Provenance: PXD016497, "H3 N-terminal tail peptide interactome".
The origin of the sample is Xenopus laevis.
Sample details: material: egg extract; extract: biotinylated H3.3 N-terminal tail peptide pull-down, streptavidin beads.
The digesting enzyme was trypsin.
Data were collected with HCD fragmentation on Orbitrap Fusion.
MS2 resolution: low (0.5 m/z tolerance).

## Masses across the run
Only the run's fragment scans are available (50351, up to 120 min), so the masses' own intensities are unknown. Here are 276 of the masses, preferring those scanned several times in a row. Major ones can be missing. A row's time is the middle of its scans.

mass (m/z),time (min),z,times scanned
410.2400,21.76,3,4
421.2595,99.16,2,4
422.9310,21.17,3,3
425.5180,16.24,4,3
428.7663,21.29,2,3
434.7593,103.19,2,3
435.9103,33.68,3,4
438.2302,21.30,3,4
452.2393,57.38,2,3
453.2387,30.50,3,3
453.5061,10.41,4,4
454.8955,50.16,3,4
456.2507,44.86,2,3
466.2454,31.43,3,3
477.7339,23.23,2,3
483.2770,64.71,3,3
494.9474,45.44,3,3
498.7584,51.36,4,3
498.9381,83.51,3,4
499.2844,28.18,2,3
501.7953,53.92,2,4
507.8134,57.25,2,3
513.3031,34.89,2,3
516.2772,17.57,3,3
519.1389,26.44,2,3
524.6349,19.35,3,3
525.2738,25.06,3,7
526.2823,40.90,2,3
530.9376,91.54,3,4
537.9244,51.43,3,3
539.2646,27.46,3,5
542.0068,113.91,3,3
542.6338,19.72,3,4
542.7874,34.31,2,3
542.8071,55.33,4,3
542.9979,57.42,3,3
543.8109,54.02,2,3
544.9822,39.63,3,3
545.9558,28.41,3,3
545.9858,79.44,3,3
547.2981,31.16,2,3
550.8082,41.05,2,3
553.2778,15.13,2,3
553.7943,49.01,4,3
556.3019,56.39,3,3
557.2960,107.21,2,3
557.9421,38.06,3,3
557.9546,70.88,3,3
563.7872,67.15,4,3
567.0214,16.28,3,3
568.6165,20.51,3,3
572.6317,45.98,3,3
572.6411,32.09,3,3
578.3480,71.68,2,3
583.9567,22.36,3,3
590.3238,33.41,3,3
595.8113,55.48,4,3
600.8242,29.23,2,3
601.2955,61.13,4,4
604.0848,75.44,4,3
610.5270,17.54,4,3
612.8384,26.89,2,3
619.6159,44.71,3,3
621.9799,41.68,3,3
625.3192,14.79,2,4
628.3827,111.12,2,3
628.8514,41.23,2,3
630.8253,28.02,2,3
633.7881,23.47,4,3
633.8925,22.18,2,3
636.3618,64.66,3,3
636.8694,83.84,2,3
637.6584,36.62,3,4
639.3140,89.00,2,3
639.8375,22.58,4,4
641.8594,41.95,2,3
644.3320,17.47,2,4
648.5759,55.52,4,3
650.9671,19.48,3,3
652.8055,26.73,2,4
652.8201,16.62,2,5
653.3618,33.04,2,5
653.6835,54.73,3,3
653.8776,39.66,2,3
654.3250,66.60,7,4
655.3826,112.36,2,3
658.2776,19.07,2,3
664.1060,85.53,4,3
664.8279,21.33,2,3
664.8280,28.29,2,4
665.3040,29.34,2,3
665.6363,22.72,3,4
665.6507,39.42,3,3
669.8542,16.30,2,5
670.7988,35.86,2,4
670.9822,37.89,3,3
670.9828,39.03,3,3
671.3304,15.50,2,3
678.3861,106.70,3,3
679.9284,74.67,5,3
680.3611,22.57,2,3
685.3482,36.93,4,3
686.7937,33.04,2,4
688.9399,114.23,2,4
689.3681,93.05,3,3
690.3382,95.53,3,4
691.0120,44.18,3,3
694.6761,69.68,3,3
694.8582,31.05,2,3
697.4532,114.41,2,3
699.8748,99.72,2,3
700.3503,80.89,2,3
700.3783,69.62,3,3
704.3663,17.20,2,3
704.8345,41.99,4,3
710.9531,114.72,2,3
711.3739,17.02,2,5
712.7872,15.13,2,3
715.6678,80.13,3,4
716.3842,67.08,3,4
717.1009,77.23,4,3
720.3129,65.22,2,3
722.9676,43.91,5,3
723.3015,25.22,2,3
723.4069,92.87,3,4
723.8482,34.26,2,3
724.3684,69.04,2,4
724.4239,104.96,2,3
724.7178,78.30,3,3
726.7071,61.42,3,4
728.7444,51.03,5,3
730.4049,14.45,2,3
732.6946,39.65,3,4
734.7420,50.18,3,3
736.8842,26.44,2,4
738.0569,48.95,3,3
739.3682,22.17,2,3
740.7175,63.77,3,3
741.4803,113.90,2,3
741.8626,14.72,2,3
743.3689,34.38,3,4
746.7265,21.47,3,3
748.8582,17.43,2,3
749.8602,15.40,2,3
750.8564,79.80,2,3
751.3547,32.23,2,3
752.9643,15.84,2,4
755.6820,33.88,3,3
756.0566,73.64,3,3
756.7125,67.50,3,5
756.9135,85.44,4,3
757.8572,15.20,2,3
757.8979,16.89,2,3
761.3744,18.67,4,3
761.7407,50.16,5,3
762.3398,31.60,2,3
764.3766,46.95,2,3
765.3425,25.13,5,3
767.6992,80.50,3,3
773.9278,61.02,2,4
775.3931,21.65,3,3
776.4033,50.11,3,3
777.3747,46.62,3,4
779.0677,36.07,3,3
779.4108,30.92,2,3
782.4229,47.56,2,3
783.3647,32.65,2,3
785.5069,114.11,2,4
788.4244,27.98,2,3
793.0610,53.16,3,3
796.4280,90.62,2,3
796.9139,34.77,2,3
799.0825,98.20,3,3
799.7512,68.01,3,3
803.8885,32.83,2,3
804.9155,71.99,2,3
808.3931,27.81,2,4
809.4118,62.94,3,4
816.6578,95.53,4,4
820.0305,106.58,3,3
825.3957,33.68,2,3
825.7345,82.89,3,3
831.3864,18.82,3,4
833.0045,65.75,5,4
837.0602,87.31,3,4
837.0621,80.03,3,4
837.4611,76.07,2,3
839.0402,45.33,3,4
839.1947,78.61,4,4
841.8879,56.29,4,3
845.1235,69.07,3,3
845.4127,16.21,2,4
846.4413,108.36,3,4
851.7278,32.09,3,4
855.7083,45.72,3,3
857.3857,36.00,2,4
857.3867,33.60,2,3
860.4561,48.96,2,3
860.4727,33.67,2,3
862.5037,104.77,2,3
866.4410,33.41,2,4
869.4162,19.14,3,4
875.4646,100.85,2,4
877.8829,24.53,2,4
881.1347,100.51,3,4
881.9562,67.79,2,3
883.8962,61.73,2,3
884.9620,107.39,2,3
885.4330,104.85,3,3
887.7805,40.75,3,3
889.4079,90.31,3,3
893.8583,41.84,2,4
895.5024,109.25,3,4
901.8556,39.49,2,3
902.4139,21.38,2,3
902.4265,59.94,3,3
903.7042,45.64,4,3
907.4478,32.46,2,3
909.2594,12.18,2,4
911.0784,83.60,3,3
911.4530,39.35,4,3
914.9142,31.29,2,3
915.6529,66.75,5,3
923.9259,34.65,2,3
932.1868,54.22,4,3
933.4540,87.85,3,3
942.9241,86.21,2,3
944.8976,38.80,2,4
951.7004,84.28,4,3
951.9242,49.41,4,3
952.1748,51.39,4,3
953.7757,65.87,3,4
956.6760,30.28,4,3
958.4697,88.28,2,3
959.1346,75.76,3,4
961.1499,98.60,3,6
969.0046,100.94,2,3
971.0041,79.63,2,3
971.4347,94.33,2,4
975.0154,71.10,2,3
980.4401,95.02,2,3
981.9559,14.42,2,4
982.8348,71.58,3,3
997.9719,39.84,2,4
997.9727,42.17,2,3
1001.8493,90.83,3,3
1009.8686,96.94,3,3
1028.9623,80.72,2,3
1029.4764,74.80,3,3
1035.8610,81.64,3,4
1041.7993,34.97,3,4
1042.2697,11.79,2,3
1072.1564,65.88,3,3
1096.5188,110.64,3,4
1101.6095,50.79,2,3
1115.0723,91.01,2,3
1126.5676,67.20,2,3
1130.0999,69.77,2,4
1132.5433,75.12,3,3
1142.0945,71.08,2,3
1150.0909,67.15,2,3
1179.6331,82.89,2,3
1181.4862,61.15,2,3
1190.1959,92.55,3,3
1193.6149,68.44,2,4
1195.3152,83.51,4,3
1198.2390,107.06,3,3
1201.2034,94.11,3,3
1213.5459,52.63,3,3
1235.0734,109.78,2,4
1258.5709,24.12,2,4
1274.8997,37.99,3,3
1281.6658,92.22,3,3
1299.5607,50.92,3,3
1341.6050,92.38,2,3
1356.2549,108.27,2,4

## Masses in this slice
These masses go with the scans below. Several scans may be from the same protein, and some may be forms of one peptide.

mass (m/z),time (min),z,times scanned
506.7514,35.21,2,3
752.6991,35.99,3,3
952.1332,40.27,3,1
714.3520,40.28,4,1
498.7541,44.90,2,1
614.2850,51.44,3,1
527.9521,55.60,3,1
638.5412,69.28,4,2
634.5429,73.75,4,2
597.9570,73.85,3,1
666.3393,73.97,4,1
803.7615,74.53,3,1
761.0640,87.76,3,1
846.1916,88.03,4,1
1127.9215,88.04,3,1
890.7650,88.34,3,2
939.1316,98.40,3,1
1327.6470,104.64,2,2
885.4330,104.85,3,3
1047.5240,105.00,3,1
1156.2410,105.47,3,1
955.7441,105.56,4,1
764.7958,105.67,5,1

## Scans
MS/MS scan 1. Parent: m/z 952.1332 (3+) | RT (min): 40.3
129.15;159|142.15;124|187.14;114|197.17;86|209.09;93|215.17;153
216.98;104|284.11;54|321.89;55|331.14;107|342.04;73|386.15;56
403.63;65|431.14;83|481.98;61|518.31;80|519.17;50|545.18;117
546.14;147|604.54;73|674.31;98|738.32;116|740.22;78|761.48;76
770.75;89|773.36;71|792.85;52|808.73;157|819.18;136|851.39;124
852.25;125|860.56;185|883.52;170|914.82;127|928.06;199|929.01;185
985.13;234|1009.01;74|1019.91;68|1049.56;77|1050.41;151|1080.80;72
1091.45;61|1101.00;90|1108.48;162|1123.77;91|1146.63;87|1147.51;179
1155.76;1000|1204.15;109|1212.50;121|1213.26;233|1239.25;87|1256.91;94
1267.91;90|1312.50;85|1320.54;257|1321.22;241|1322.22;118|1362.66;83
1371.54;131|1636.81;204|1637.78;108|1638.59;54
First choice: ITSENPDEGFKPSSGTVQELNFRSSK - near certain
Marked peaks: 1155.76 y21++, 1320.54 y24++, 985.13 y18++, 1636.81 y15, 1108.48 y9, 129.15 y1-H2O, 808.73 y22+++, 215.17 b2, 1050.41 b20-NH3++ or b20-H2O++, 819.18 y15++, 1371.54 y25++, 851.39 y7, 1212.50 y22++, 545.18 b5, 738.32 y6, 187.14 a2, 1637.78 y15 isotope, 216.98 y2-NH3, 1267.91 b23++, 770.75 y14++ or y21+++, 1146.63 y21-H2O++, 197.17 b2-H2O, 431.14 b4, 740.22 b7-NH3, 1049.56 y19++, 761.48 y14-H2O++, 604.54 y10++, 1091.45 y9-NH3, 321.89 b6++, 284.11 b3-H2O

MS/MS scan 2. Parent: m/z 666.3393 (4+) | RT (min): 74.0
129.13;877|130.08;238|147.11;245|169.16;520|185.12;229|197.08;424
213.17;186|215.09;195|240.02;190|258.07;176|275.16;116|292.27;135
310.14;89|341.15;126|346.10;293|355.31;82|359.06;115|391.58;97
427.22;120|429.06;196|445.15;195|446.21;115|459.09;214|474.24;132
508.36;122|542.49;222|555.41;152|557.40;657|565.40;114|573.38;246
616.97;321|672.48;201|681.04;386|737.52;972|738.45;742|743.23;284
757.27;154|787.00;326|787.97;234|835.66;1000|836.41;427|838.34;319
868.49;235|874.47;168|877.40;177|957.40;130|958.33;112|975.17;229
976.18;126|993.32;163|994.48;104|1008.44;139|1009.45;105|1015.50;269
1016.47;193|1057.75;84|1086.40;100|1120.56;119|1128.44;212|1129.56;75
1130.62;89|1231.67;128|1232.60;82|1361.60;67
First choice: EQYKPDMTPVLECIFSHAQVAKK - near certain
Marked peaks: 835.66 y15++, 737.52 y13++, 129.13 y1-H2O, 557.40 y15+++, 681.04 y12++, 787.00 y14++, 346.10 y3, 743.23 b6-H2O, 1015.50 y9, 573.38 y5, 147.11 y1, 868.49 y8, 445.15 y4, 1016.47 y9 isotope, 240.02 b2-H2O, 258.07 b2, 993.32 b8, 555.41 y5-H2O, 1231.67 y11, 508.36 y9++, 427.22 y4-H2O, 275.16 y2, 994.48 b8 isotope, 1057.75 y19++, 1232.60 y11 isotope

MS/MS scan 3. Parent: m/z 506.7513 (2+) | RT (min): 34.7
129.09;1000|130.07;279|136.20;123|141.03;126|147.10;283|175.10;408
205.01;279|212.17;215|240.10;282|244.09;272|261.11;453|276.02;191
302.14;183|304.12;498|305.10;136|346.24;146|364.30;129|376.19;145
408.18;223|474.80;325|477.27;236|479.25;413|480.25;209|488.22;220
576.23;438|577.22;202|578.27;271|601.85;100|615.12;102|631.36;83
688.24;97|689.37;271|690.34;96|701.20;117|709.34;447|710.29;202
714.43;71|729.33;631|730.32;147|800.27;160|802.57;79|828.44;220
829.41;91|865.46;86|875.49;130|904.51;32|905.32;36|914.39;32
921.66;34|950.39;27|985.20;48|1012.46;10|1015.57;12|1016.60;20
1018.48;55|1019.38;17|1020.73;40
First choice: M(ox)GVMVAFNK - near certain
Marked peaks: 129.09 y1-H2O, 304.12 b3, 261.11 y2, 709.34 y6, 479.25 y4, 147.10 y1, 240.10 y4++, 205.01 b2, 244.09 y2-NH3, 578.27 y5, 408.18 y3, 710.29 y6 isotope, 276.02 a3, 865.46 y8

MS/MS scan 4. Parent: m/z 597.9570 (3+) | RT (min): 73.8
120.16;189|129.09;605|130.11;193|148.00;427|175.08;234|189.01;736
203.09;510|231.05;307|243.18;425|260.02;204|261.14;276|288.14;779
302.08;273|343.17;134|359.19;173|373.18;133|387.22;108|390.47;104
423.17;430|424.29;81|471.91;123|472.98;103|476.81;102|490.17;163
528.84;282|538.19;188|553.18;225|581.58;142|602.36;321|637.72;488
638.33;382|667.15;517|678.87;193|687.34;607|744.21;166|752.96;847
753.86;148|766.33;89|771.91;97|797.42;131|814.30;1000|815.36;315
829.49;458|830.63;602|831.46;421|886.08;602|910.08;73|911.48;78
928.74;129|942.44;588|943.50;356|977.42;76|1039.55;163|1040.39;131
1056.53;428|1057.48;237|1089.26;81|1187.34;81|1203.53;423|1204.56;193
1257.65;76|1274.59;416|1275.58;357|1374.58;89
First choice: MGVMVAFNKFEDFTR - near certain
Marked peaks: 814.30 y6, 752.96 y12++, 288.14 b3, 189.01 b2, 687.34 y11++, 830.63 y14++, 942.44 y7, 667.15 y5, 637.72 y10++, 423.17 y3, 1056.53 y8, 1203.53 y9, 1274.59 y10, 1275.58 y10 isotope, 943.50 y7 isotope, 602.36 y9++, 815.36 y6 isotope, 528.84 y8++, 1057.48 y8 isotope, 175.08 y1, 260.02 a3, 1204.56 y9 isotope, 120.16 immonium F, 538.19 y4, 490.17 a5 or b9++, 471.91 y7++, 424.29 y3 isotope, 1257.65 y10-NH3

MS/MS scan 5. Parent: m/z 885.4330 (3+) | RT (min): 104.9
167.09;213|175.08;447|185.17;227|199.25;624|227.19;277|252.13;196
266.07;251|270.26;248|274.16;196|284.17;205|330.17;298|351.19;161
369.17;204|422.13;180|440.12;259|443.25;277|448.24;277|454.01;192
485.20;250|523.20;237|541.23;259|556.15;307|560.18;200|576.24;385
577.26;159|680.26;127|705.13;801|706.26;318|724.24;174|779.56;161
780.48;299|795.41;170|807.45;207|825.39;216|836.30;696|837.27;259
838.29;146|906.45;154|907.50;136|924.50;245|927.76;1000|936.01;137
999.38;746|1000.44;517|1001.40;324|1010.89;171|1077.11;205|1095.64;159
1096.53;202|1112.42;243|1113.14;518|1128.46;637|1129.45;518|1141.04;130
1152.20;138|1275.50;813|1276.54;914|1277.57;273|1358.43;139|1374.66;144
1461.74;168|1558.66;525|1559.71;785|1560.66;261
First choice: IIEEAPATVATPSVFEYMEQCAVR - near certain
Marked peaks: 1275.50 y10, 705.13 y6, 999.38 y8, 836.30 y7, 1128.46 y9, 199.25 a2, 1558.66 y13, 1129.45 y9 isotope, 1000.44 y8 isotope, 175.08 y1, 576.24 y5, 706.26 y6 isotope, 556.15 b5, 227.19 b2, 448.24 y4, 837.27 y7 isotope, 485.20 b4, 924.50 b9, 825.39 b8, 807.45 b8-H2O, 1096.53 b11, 274.16 y2, 724.24 b7, 1461.74 y12, 577.26 y5 isotope, 906.45 b9-H2O or y16-H2O++, 1374.66 y11, 1141.04 y21-H2O++

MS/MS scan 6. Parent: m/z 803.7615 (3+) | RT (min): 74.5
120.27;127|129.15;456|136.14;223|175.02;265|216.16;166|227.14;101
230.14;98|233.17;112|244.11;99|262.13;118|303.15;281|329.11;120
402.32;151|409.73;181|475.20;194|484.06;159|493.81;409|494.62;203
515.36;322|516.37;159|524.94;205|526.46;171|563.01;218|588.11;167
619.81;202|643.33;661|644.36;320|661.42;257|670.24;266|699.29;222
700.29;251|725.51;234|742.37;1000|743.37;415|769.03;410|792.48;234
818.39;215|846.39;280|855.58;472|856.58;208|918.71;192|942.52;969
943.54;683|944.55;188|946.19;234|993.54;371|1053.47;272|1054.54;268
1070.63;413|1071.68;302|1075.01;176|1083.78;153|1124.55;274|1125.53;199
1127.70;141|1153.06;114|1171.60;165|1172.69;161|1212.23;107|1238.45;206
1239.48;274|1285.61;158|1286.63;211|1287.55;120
First choice: KADREVFFMNTQSIVQLVQR - near certain
Marked peaks: 742.37 y6, 942.52 y8, 943.54 y8 isotope, 643.33 y5, 855.58 y7, 743.37 y6 isotope, 1070.63 y9, 769.03 b13-H2O++, 993.54 b8, 515.36 y4, 644.36 y5 isotope, 1071.68 y9 isotope, 303.15 y2, 846.39 b7, 1124.55 b9, 670.24 b11++ or b17+++, 175.02 y1, 661.42 b11-H2O++, 725.51 b12-H2O++ or y6-NH3, 699.29 b6 or y17+++, 563.01 b9++, 818.39 a7, 856.58 y7 isotope, 1238.45 b10, 619.81 b10++, 1125.53 b9 isotope, 1171.60 y10, 1285.61 y11, 402.32 y3

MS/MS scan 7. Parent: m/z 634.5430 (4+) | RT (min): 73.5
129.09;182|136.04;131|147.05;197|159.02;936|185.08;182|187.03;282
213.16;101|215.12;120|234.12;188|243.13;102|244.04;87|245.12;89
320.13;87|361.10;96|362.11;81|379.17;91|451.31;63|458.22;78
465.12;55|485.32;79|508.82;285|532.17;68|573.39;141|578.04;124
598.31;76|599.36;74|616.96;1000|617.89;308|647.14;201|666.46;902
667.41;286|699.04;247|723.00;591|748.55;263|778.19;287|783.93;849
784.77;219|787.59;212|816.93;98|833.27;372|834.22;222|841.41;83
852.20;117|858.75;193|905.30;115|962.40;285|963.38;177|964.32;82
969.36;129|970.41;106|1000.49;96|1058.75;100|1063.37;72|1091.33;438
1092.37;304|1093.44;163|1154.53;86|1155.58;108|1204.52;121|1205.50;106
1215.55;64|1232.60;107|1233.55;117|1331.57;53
First choice: SVDRMEDEELVSEFRTFCQSK - near certain
Marked peaks: 616.96 y10++, 159.02 a2, 666.46 y11++, 783.93 y19+++, 723.00 y12++, 1091.33 b9, 833.27 b7, 1092.37 b9 isotope, 508.82 y8++, 962.40 b8 or b16++, 187.03 b2, 834.22 b7 isotope, 787.59 y13++, 147.05 y1, 234.12 y2, 129.09 y1-H2O, 573.39 y9++, 1204.52 b10, 1232.60 y10, 1205.50 b10 isotope, 816.93 y20+++, 362.11 y3, 458.22 b4, 1063.37 a9, 465.12 y4, 1331.57 y11

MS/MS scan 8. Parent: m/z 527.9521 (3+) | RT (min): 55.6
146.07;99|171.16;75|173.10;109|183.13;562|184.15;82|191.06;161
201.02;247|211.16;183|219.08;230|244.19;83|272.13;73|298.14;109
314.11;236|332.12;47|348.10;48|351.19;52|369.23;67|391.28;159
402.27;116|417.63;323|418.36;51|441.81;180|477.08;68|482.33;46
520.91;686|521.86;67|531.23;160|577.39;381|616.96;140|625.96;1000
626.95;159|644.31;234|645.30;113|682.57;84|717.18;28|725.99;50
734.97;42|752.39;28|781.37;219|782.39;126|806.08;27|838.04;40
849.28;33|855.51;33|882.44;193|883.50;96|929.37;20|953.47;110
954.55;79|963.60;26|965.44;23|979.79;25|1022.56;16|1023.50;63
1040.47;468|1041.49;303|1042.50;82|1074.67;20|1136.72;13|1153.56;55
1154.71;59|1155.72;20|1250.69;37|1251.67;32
First choice: MSLPISATHLEINR - near certain
Marked peaks: 625.96 y11++, 520.91 y9++, 1040.47 y9, 577.39 y10++, 417.63 y11+++, 1041.49 y9 isotope, 201.02 b2-H2O, 314.11 b3-H2O, 644.31 y5, 219.08 b2, 781.37 y6, 882.44 y7, 441.81 y7++, 191.06 a2, 531.23 y4, 391.28 y6++, 616.96 y11-H2O++, 782.39 y6 isotope, 402.27 y3, 645.30 y5 isotope, 953.47 y8, 883.50 y7 isotope, 682.57 y12++, 954.55 y8 isotope, 272.13 y2-NH3, 477.08 y8++, 1153.56 y10, 725.99 y13++, 332.12 b3, 1250.69 y11, 1251.67 y11 isotope

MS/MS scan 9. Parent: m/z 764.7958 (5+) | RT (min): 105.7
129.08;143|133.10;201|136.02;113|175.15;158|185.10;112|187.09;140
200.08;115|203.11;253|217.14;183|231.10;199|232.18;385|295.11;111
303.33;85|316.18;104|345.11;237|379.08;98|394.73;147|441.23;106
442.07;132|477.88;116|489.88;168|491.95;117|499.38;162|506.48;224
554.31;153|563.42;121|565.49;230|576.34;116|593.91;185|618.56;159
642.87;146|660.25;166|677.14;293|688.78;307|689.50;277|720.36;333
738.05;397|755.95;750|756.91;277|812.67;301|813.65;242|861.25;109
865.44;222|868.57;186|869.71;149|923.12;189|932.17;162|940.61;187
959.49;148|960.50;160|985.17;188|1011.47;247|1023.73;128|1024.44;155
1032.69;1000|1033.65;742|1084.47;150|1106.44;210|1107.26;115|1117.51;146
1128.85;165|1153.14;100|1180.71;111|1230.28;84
First choice: VMAQYASNITSVLCQFPSQQIASILDSHAATLQRK - very likely
Marked peaks: 1032.69 y19++, 755.95 y14++, 738.05 y20+++, 720.36 y13++, 688.78 y19+++, 812.67 y15++, 677.14 y12++, 203.11 a2, 1011.47 y9, 506.48 y9++, 865.44 b8, 1106.44 y20++, 231.10 b2, 940.61 y17++, 960.50 b9-H2O, 129.08 y1-H2O, 136.02 immonium Y, 303.33 y2

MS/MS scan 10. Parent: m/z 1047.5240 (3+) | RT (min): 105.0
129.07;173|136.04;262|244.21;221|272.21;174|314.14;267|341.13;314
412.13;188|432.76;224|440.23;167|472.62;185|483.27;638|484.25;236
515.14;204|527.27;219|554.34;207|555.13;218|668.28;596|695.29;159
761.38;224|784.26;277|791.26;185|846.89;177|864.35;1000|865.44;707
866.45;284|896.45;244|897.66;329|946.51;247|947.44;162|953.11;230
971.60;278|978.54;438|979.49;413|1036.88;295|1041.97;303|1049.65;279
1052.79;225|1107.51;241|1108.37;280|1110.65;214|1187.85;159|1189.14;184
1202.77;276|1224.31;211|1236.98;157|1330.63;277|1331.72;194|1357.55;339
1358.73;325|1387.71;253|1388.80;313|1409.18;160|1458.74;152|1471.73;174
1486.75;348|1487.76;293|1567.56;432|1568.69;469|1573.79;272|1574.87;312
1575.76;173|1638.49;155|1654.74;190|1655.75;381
First choice: DIRVLYGETPWGVSPICFENPVNAPNPR - near certain
Marked peaks: 864.35 y8, 865.44 y8 isotope, 483.27 y4, 668.28 y6, 1568.69 y14 isotope, 978.54 y9, 1567.56 y14, 1486.75 b13, 1357.55 y12, 1358.73 y12 isotope, 1574.87 b14 isotope, 1487.76 b13 isotope, 971.60 y26+++, 1330.63 b11, 784.26 y14++, 1573.79 b14, 136.04 immonium Y, 1387.71 b12, 946.51 b8, 1107.51 y10, 432.76 y8++, 554.34 y5 or y10++, 1331.72 b11 isotope, 1654.74 y15, 272.21 y2, 947.44 b8 isotope, 1187.85 b21++, 1236.98 b22++, 1458.74 a13

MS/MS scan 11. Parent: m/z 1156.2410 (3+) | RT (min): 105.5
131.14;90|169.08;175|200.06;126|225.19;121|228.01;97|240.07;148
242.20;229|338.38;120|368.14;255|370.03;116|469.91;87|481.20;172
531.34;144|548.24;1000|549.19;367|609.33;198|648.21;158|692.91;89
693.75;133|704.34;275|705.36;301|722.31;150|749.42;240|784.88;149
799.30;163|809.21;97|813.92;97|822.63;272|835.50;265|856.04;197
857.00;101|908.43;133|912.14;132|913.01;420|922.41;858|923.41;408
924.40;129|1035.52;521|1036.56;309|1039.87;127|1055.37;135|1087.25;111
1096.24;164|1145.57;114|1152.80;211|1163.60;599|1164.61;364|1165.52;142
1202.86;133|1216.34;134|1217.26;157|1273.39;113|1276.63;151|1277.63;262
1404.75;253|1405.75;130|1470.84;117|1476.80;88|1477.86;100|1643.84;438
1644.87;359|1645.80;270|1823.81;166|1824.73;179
First choice: LQVEHPCTEM(ox)ICD(-h2o)VNLPAAQLQISMGVPLYR - toss-up; or LQVEHPCTE(-h2o)M(ox)ICDVNLPAAQLQISMGVPLYR - long shot; or LQVEHPCT(-h2o)EM(ox)ICDVNLPAAQLQISMGVPLYR - long shot
Same sequence; the site is what is uncertain.
Marked peaks under the best match: 548.24 y4, 922.41 y8, 1163.60 y10, 1035.52 y9, 1643.84 y15, 923.41 y8 isotope, 549.19 y4 isotope, 1164.61 y10 isotope, 1644.87 y15 isotope, 1036.56 y9 isotope, 704.34 y6 or b6, 822.63 y15++, 835.50 y7, 1404.75 y12, 749.42 b13++, 242.20 b2, 1152.80 b21++, 856.04 b15++, 1824.73 b16 isotope, 1823.81 b16, 1096.24 b20++, 799.30 b14++, 1276.63 y11, 531.34 y4-NH3, 908.43 b8, 1405.75 y12 isotope, 1145.57 y10-H2O, 1273.39 b23++, 813.92 y15-NH3++ or y15-H2O++

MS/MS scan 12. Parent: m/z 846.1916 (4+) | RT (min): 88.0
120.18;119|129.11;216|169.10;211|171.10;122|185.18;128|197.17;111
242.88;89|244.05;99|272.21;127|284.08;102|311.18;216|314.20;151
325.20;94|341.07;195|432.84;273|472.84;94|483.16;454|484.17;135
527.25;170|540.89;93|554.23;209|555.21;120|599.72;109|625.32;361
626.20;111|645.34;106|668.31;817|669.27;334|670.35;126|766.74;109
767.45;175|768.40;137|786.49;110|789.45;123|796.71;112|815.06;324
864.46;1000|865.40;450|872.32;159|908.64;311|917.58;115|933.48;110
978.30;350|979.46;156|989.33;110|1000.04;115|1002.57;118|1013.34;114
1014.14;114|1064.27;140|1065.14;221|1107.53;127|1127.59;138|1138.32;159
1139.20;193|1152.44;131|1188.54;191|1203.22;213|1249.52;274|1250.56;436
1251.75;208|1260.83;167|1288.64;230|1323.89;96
Relative to scan 10, the neutral mass is about 241.19 Da heavier. The peaks in common include scan 10's y2, y4, y6, y8++, y9 and y10.
First choice: IKDIRVLYGETPWGVSPICFENPVNAPNPR - near certain
Marked peaks: 864.46 y8 or b15++, 668.31 y6, 483.16 y4, 1250.56 b22-H2O++, 978.30 y9, 669.27 y6 isotope, 815.06 b14++, 432.84 y8++, 1288.64 b11, 554.23 y5, 767.45 y7, 1138.32 b20++, 979.46 y9 isotope, 484.17 y4 isotope, 272.21 y2, 1107.53 y10, 1013.34 b18++, 786.49 b13++

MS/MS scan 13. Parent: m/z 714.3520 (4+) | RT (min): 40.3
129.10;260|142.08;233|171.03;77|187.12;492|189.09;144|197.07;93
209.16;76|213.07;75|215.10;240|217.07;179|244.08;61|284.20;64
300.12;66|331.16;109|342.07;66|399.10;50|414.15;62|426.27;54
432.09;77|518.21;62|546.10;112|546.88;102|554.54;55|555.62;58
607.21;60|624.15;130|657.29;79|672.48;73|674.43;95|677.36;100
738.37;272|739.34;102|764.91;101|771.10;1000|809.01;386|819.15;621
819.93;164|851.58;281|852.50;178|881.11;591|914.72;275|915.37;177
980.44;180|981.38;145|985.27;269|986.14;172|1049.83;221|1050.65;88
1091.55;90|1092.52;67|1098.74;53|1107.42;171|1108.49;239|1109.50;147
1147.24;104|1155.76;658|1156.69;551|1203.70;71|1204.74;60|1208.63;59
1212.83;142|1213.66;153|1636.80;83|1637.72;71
The same neutral mass as scan 1, at another charge and at about the same time. Recurring here: that scan's y7, y9, y15, y15++, y18++, y21++, y22++ and y22+++.
First choice: ITSENPDEGFKPSSGTVQELNFRSSK - near certain
Marked peaks: 1155.76 y21++, 819.15 y15++, 881.11 y24+++, 187.12 a2, 809.01 y22+++, 851.58 y7, 914.72 y25+++, 738.37 y6, 985.27 y18++, 129.10 y1-H2O, 215.10 b2, 1108.49 y9, 1049.83 y19++ or b20-H2O++, 980.44 y8, 217.07 y2-NH3, 852.50 y7 isotope, 915.37 a9, 1109.50 y9 isotope, 1212.83 y22++, 739.34 y6 isotope, 764.91 b15-H2O++ or y21-H2O+++, 197.07 b2-H2O, 1091.55 y9-NH3, 1636.80 y15, 657.29 y18+++, 1637.72 y15 isotope, 1203.70 y22-H2O++, 1092.52 y9-NH3 isotope, 284.20 b3-H2O, 414.15 b4-NH3, 607.21 y5-NH3, 426.27 y7++

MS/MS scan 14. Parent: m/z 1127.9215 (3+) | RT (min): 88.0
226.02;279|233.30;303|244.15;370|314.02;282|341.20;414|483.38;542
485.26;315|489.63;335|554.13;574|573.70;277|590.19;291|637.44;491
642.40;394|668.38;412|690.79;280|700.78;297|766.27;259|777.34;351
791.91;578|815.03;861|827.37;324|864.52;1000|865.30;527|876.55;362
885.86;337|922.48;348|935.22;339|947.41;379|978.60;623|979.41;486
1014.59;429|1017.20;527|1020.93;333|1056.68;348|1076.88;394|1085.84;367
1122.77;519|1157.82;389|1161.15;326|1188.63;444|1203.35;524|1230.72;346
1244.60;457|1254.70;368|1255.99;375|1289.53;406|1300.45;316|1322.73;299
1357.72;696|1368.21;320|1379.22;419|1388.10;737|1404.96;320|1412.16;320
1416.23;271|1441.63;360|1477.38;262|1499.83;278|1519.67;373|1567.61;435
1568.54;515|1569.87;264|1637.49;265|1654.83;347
The same neutral mass as scan 12, in a different charge state and at about the same time. Recurring here: scan 12's b14++, y4, y6 and y9.
First choice: IKDIRVLYGETPWGVSPICFENPVNAPNPR - very likely
Marked peaks: 864.52 y8, 815.03 b14++, 1357.72 y12, 978.60 y9, 483.38 y4, 979.41 y9 isotope, 668.38 y6, 1254.70 y11, 1654.83 y15, 314.02 b5++

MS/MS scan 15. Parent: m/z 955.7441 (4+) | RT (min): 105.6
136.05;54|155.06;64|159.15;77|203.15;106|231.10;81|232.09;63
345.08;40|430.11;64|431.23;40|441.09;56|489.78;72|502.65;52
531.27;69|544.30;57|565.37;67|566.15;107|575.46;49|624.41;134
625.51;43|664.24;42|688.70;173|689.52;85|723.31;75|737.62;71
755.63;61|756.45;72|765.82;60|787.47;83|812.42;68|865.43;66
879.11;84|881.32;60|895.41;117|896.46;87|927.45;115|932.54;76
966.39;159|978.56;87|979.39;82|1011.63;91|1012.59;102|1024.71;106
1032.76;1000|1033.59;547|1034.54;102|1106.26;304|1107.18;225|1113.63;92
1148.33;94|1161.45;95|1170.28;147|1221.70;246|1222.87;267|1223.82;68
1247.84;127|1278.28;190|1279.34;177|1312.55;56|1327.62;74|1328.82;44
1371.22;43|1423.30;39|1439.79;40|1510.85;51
The same neutral mass as scan 9, in a different charge state and at about the same time. Recurring here: that scan's b2, b8, y9, y15++, y19++, y19+++ and y20++.
First choice: VMAQYASNITSVLCQFPSQQIASILDSHAATLQRK - near certain
Marked peaks: 1032.76 y19++, 1106.26 y20++, 1221.70 y22++ or y11-H2O, 1278.28 y23++, 688.70 y19+++, 1170.28 y21++, 927.45 b17++, 203.15 a2, 1011.63 y9, 978.56 b9, 879.11 b16++, 787.47 y7, 231.10 b2, 723.31 a7, 1327.62 y24++, 812.42 y15++, 565.37 a5, 865.43 b8, 430.11 b4, 544.30 y4, 136.05 immonium Y, 1510.85 y14, 1371.22 y25++, 664.24 b6, 1439.79 y13

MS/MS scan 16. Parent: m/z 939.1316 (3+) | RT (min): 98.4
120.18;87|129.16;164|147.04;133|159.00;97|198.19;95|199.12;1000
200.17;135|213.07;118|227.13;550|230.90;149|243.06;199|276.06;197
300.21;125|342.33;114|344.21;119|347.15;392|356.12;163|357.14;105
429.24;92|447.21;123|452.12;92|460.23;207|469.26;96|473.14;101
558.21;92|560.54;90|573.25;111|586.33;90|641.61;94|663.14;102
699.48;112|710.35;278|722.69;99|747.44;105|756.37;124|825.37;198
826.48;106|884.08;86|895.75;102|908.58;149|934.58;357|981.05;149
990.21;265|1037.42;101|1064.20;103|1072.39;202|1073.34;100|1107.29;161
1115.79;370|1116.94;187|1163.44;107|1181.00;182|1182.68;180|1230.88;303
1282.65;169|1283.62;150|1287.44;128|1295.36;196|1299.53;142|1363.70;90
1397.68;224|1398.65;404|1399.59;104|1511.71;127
First choice: LLETESFQNNEIDTGWLDHLIAEK - near certain
Marked peaks: 199.12 a2, 227.13 b2, 347.15 y3, 1115.79 y19++, 934.58 y16++, 1230.88 y21++, 710.35 y6, 1397.68 y12, 460.23 y4, 1072.39 y18++, 825.37 y7, 276.06 y2, 1295.36 y22++, 1282.65 y11, 129.16 y1-H2O, 356.12 b3, 1283.62 y11 isotope, 147.04 y1, 1287.44 b11-H2O, 756.37 y13++, 699.48 y12++, 573.25 y5, 826.48 y7 isotope, 159.00 immonium W, 429.24 a4, 586.33 b5, 120.18 immonium F

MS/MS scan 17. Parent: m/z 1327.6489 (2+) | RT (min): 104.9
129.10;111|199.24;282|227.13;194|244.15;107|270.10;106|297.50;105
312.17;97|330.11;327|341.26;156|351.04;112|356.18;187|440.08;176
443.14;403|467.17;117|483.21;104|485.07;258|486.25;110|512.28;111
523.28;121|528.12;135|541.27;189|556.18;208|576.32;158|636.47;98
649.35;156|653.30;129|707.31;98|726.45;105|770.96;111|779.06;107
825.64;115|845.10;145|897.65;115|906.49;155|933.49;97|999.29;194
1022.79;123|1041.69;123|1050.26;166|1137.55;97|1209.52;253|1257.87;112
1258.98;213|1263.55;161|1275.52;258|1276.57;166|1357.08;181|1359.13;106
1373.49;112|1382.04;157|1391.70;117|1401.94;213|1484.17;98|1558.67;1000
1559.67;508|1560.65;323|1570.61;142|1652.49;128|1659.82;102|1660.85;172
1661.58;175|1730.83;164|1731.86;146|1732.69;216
The same neutral mass as scan 5, at another charge and at about the same time. Shared peaks include that scan's b2, b5, y5, y8, y10 and y13.
First choice: IIEEAPATVATPSVFEYMEQCAVR - near certain
Marked peaks: 1558.67 y13, 1559.67 y13 isotope, 199.24 a2, 1275.52 y10, 556.18 b5, 227.13 b2, 999.29 y8, 356.18 b3, 1050.26 y19++, 1276.57 y10 isotope, 1730.83 y15, 576.32 y5, 906.49 b9-H2O, 1731.86 y15 isotope, 653.30 b6, 467.17 b4-H2O, 770.96 y13-H2O++, 1659.82 y14

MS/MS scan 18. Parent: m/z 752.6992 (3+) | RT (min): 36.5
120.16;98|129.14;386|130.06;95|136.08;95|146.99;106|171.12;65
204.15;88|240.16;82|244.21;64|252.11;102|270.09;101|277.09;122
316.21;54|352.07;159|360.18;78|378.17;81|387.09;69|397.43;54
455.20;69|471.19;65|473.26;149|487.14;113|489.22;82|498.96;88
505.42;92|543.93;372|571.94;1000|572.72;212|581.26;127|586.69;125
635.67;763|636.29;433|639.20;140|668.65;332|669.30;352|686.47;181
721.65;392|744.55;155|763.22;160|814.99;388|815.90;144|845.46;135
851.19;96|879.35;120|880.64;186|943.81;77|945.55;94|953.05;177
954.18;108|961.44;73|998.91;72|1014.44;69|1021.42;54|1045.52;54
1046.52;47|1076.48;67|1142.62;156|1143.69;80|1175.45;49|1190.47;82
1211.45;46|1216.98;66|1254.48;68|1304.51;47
First choice: TC(triox)VFEKENDPTVLRSPSTGK - very likely
Marked peaks: 571.94 y11++, 635.67 y17+++, 814.99 y15++, 129.14 y1-H2O, 543.93 y15+++, 668.65 y18+++, 686.47 y13++, 953.05 y17++, 763.22 b13++, 352.07 b3, 1142.62 y11, 845.46 y8, 586.69 y16+++, 879.35 y16++, 146.99 y1, 120.16 immonium F, 204.15 y2, 498.96 b4, 489.22 y5, 1143.69 y11 isotope, 1045.52 y10, 1211.45 b10

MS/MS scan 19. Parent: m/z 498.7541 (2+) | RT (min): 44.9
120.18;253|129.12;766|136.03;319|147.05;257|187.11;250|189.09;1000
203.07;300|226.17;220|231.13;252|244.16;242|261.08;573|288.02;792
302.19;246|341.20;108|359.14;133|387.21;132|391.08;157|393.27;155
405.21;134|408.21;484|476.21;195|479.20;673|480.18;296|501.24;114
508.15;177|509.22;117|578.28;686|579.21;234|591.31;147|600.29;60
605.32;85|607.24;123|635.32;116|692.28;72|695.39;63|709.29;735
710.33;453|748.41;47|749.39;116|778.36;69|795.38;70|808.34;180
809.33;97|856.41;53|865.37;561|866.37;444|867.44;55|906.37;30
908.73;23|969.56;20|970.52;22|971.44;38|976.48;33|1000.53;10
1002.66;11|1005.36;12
Compared with scan 3, this peptide measures about 15.99 Da lighter. Recurring here: that scan's y1, y2, y3, y4, y5, y6 and y8. Moved by the same mass: that scan's b2 to 189.09, b3 to 288.02.
First choice: MGVMVAFNK - near certain
Marked peaks: 189.09 b2, 288.02 b3, 129.12 y1-H2O, 709.29 y6, 578.28 y5, 479.20 y4, 261.08 y2, 865.37 y8, 408.21 y3, 480.18 y4 isotope, 147.05 y1, 244.16 y2-NH3, 579.21 y5 isotope, 808.34 y7, 391.08 a4 or y3-NH3, 405.21 y7++, 809.33 y7 isotope, 692.28 y6-NH3

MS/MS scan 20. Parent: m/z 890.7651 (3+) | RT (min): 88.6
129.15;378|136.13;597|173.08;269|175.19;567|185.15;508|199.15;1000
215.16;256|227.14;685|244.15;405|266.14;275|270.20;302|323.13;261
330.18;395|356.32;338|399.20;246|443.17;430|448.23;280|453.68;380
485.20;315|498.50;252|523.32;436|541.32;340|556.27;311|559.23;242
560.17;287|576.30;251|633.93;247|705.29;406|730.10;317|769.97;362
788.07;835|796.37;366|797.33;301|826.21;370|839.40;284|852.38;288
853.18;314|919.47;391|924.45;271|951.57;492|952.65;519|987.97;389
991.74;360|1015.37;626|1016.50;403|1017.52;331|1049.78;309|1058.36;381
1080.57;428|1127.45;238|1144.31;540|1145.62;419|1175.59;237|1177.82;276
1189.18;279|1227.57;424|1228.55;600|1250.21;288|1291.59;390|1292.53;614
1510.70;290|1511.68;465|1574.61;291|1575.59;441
Against scan 17, the neutral mass is about 15.99 Da heavier. Recurring here: scan 17's b2, b3, b5 and y5. Shifted by that mass, divided by the ion's charge: scan 17's y8 to 1015.37, y10 to 1291.59, y13 to 1574.61, y19++ to 1058.36.
First choice: IIEEAPATVATPSVFEYM(ox)EQCAVR - near certain
Marked peaks: 199.15 a2, 788.07 y13++, 227.14 b2, 1015.37 y8, 136.13 immonium Y, 175.19 y1, 1144.31 y9, 705.29 y6, 1016.50 y8 isotope, 1291.59 y10, 1058.36 y19++, 356.32 b3, 485.20 b4, 556.27 b5, 1574.61 y13, 852.38 y7, 448.23 y4, 924.45 b9, 173.08 y3++, 498.50 b10++, 576.30 y5, 559.23 y5-NH3, 1127.45 y9-NH3, 1175.59 b12-H2O

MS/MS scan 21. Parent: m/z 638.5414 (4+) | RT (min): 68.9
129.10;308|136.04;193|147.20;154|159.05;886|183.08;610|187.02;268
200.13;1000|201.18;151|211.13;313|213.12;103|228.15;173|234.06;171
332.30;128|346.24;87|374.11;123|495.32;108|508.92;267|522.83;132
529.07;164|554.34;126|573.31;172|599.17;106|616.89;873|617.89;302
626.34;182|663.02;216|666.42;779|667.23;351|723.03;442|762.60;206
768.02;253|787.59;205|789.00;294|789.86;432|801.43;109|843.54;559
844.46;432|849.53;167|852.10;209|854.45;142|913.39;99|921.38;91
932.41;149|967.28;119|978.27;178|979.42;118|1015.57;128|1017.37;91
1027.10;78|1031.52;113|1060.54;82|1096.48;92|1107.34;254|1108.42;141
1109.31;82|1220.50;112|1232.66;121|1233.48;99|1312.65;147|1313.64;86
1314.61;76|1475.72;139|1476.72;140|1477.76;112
Compared with scan 7, this peptide measures about 15.99 Da heavier. Shared peaks include scan 7's y1, y2, y8++, y9++, y10++, y11++, y12++ and y13++. Shifted by that mass: scan 7's b9 to 1107.34, b10 to 1220.50.
First choice: SVDRM(ox)EDEELVSEFRTFCQSK - near certain
Marked peaks: 159.05 a2, 616.89 y10++, 666.42 y11++, 723.03 y12++, 129.10 y1-H2O, 187.02 b2, 508.92 y8++, 1107.34 b9, 852.10 y14++, 787.59 y13++, 978.27 b8, 573.31 y9++, 234.06 y2, 147.20 y1, 1108.42 b9 isotope, 554.34 b9++, 1232.66 y20++ or y10, 979.42 b8 isotope, 1220.50 b10

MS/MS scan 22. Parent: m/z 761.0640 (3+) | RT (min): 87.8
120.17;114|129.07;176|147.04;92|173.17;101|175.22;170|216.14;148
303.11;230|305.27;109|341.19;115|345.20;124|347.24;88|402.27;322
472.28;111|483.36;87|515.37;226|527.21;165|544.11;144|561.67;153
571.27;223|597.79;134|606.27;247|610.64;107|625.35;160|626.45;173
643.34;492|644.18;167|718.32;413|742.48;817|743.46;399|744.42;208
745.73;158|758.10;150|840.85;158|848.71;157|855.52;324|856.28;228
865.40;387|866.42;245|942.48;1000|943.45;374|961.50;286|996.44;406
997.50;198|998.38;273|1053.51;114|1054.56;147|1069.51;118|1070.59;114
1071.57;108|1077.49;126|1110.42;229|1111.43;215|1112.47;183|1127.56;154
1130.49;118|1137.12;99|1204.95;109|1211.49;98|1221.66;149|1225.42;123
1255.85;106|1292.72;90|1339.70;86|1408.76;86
Compared with scan 6, this peptide measures about 128.09 Da lighter. The peaks in common include scan 6's y1, y2, y3, y4, y5, y6, y7 and y8. Moved by the same mass: that scan's b7 to 718.32 (b6 here), b8 to 865.40 (b7 here), b9 to 996.44 (b8 here), b10 to 1110.42 (b9 here).
First choice: ADREVFFMNTQSIVQLVQR - near certain
Marked peaks: 942.48 y8, 742.48 y6, 643.34 y5, 718.32 b6, 996.44 b8, 743.46 y6 isotope, 865.40 b7, 943.45 y8 isotope, 855.52 y7, 402.27 y3, 606.27 b10++, 866.42 b7 isotope, 303.11 y2, 1110.42 b9, 515.37 y4, 571.27 b5, 997.50 b8 isotope, 175.22 y1, 644.18 y5 isotope, 625.35 y5-H2O, 120.17 immonium F, 472.28 b4, 1211.49 b10, 1339.70 b11

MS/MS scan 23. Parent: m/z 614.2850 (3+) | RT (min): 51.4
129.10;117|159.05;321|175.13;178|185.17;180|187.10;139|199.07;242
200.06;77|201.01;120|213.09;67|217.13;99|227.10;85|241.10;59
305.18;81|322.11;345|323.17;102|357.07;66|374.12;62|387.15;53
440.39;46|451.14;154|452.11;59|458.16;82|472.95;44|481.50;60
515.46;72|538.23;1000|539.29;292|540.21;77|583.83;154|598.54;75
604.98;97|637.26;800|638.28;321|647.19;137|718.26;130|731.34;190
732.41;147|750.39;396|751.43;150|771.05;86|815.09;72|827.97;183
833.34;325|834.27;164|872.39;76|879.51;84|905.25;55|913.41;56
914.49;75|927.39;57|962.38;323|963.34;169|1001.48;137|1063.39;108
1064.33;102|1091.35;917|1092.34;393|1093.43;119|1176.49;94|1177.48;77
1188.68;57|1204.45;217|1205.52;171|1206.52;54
Compared with scan 7, this peptide measures about 694.31 Da lighter. Recurring here: scan 7's b2, b4, b7, b9 and b10. Shifted by that mass, divided by the ion's charge: scan 7's y10 to 538.23 (y4 here), y11 to 637.26 (y5 here), y13++ to 440.39 (y7++ here).
First choice: SVDRMEDEELVSEFR - near certain
Marked peaks: 538.23 y4, 1091.35 b9, 637.26 y5, 750.39 y6, 1092.34 b9 isotope, 322.11 y2, 833.34 b7, 962.38 b8, 159.05 a2, 638.28 y5 isotope, 539.29 y4 isotope, 1204.45 b10, 827.97 y13++, 175.13 y1, 1205.52 b10 isotope, 963.34 b8 isotope, 834.27 b7 isotope, 451.14 y3, 751.43 y6 isotope, 187.10 b2, 718.26 b6, 879.51 y7, 458.16 b4, 305.18 y2-NH3, 452.11 y3 isotope, 440.39 y7++

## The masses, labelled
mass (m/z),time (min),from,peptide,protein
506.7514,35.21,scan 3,M(ox)GVMVAFNK,acetyl-CoA carboxylase (A0A1L8HZX3)
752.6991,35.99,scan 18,TC(triox)VFEKENDPTVLRSPSTGK,acetyl-CoA carboxylase (A0A1L8HZX3)
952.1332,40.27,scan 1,ITSENPDEGFKPSSGTVQELNFRSSK,acetyl-CoA carboxylase (A0A1L8HZX3)
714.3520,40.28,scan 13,ITSENPDEGFKPSSGTVQELNFRSSK,acetyl-CoA carboxylase (A0A1L8HZX3)
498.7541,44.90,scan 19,MGVMVAFNK,acetyl-CoA carboxylase (A0A1L8HZX3)
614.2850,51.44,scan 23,SVDRMEDEELVSEFR,acetyl-CoA carboxylase (A0A1L8HZX3)
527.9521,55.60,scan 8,MSLPISATHLEINR,acetyl-CoA carboxylase (A0A1L8HZX3)
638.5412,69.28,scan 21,SVDRM(ox)EDEELVSEFRTFCQSK,acetyl-CoA carboxylase (A0A1L8HZX3)
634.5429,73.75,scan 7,SVDRMEDEELVSEFRTFCQSK,acetyl-CoA carboxylase (A0A1L8HZX3)
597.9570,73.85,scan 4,MGVMVAFNKFEDFTR,acetyl-CoA carboxylase (A0A1L8HZX3)
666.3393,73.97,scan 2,EQYKPDMTPVLECIFSHAQVAKK,acetyl-CoA carboxylase (A0A1L8HZX3)
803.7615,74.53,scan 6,KADREVFFMNTQSIVQLVQR,acetyl-CoA carboxylase (A0A1L8HZX3)
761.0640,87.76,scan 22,ADREVFFMNTQSIVQLVQR,acetyl-CoA carboxylase (A0A1L8HZX3)
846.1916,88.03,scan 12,IKDIRVLYGETPWGVSPICFENPVNAPNPR,acetyl-CoA carboxylase (A0A1L8HZX3)
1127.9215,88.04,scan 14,IKDIRVLYGETPWGVSPICFENPVNAPNPR,acetyl-CoA carboxylase (A0A1L8HZX3)
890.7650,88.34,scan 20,IIEEAPATVATPSVFEYM(ox)EQCAVR,acetyl-CoA carboxylase (A0A1L8HZX3)
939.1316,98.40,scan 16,LLETESFQNNEIDTGWLDHLIAEK,acetyl-CoA carboxylase (A0A1L8HZX3)
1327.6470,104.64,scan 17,IIEEAPATVATPSVFEYMEQCAVR,acetyl-CoA carboxylase (A0A1L8HZX3)
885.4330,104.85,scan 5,IIEEAPATVATPSVFEYMEQCAVR,acetyl-CoA carboxylase (A0A1L8HZX3)
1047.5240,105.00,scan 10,DIRVLYGETPWGVSPICFENPVNAPNPR,acetyl-CoA carboxylase (A0A1L8HZX3)
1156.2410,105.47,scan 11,LQVEHPCTEM(ox)ICD(-h2o)VNLPAAQLQISMGVPLYR (site uncertain),acetyl-CoA carboxylase (A0A1L8HZX3)
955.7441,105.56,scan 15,VMAQYASNITSVLCQFPSQQIASILDSHAATLQRK,acetyl-CoA carboxylase (A0A1L8HZX3)
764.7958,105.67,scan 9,VMAQYASNITSVLCQFPSQQIASILDSHAATLQRK,acetyl-CoA carboxylase (A0A1L8HZX3)

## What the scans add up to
- Scans 1, 2, 3, 4, 5, 6, 7, 8, 9, 10, 11, 12, 13, 14, 15, 16, 17, 18, 19, 20, 21, 22 and 23: 16 peptides of acetyl-CoA carboxylase (LOC108715603, A0A1L8HZX3). These scans cover residues 490-513, 545-605, 613-638, 700-723, 845-864, 1024-1077, 1118-1140, 1303-1316, 1334-1348 and 1397-1417 of its 2426 residues.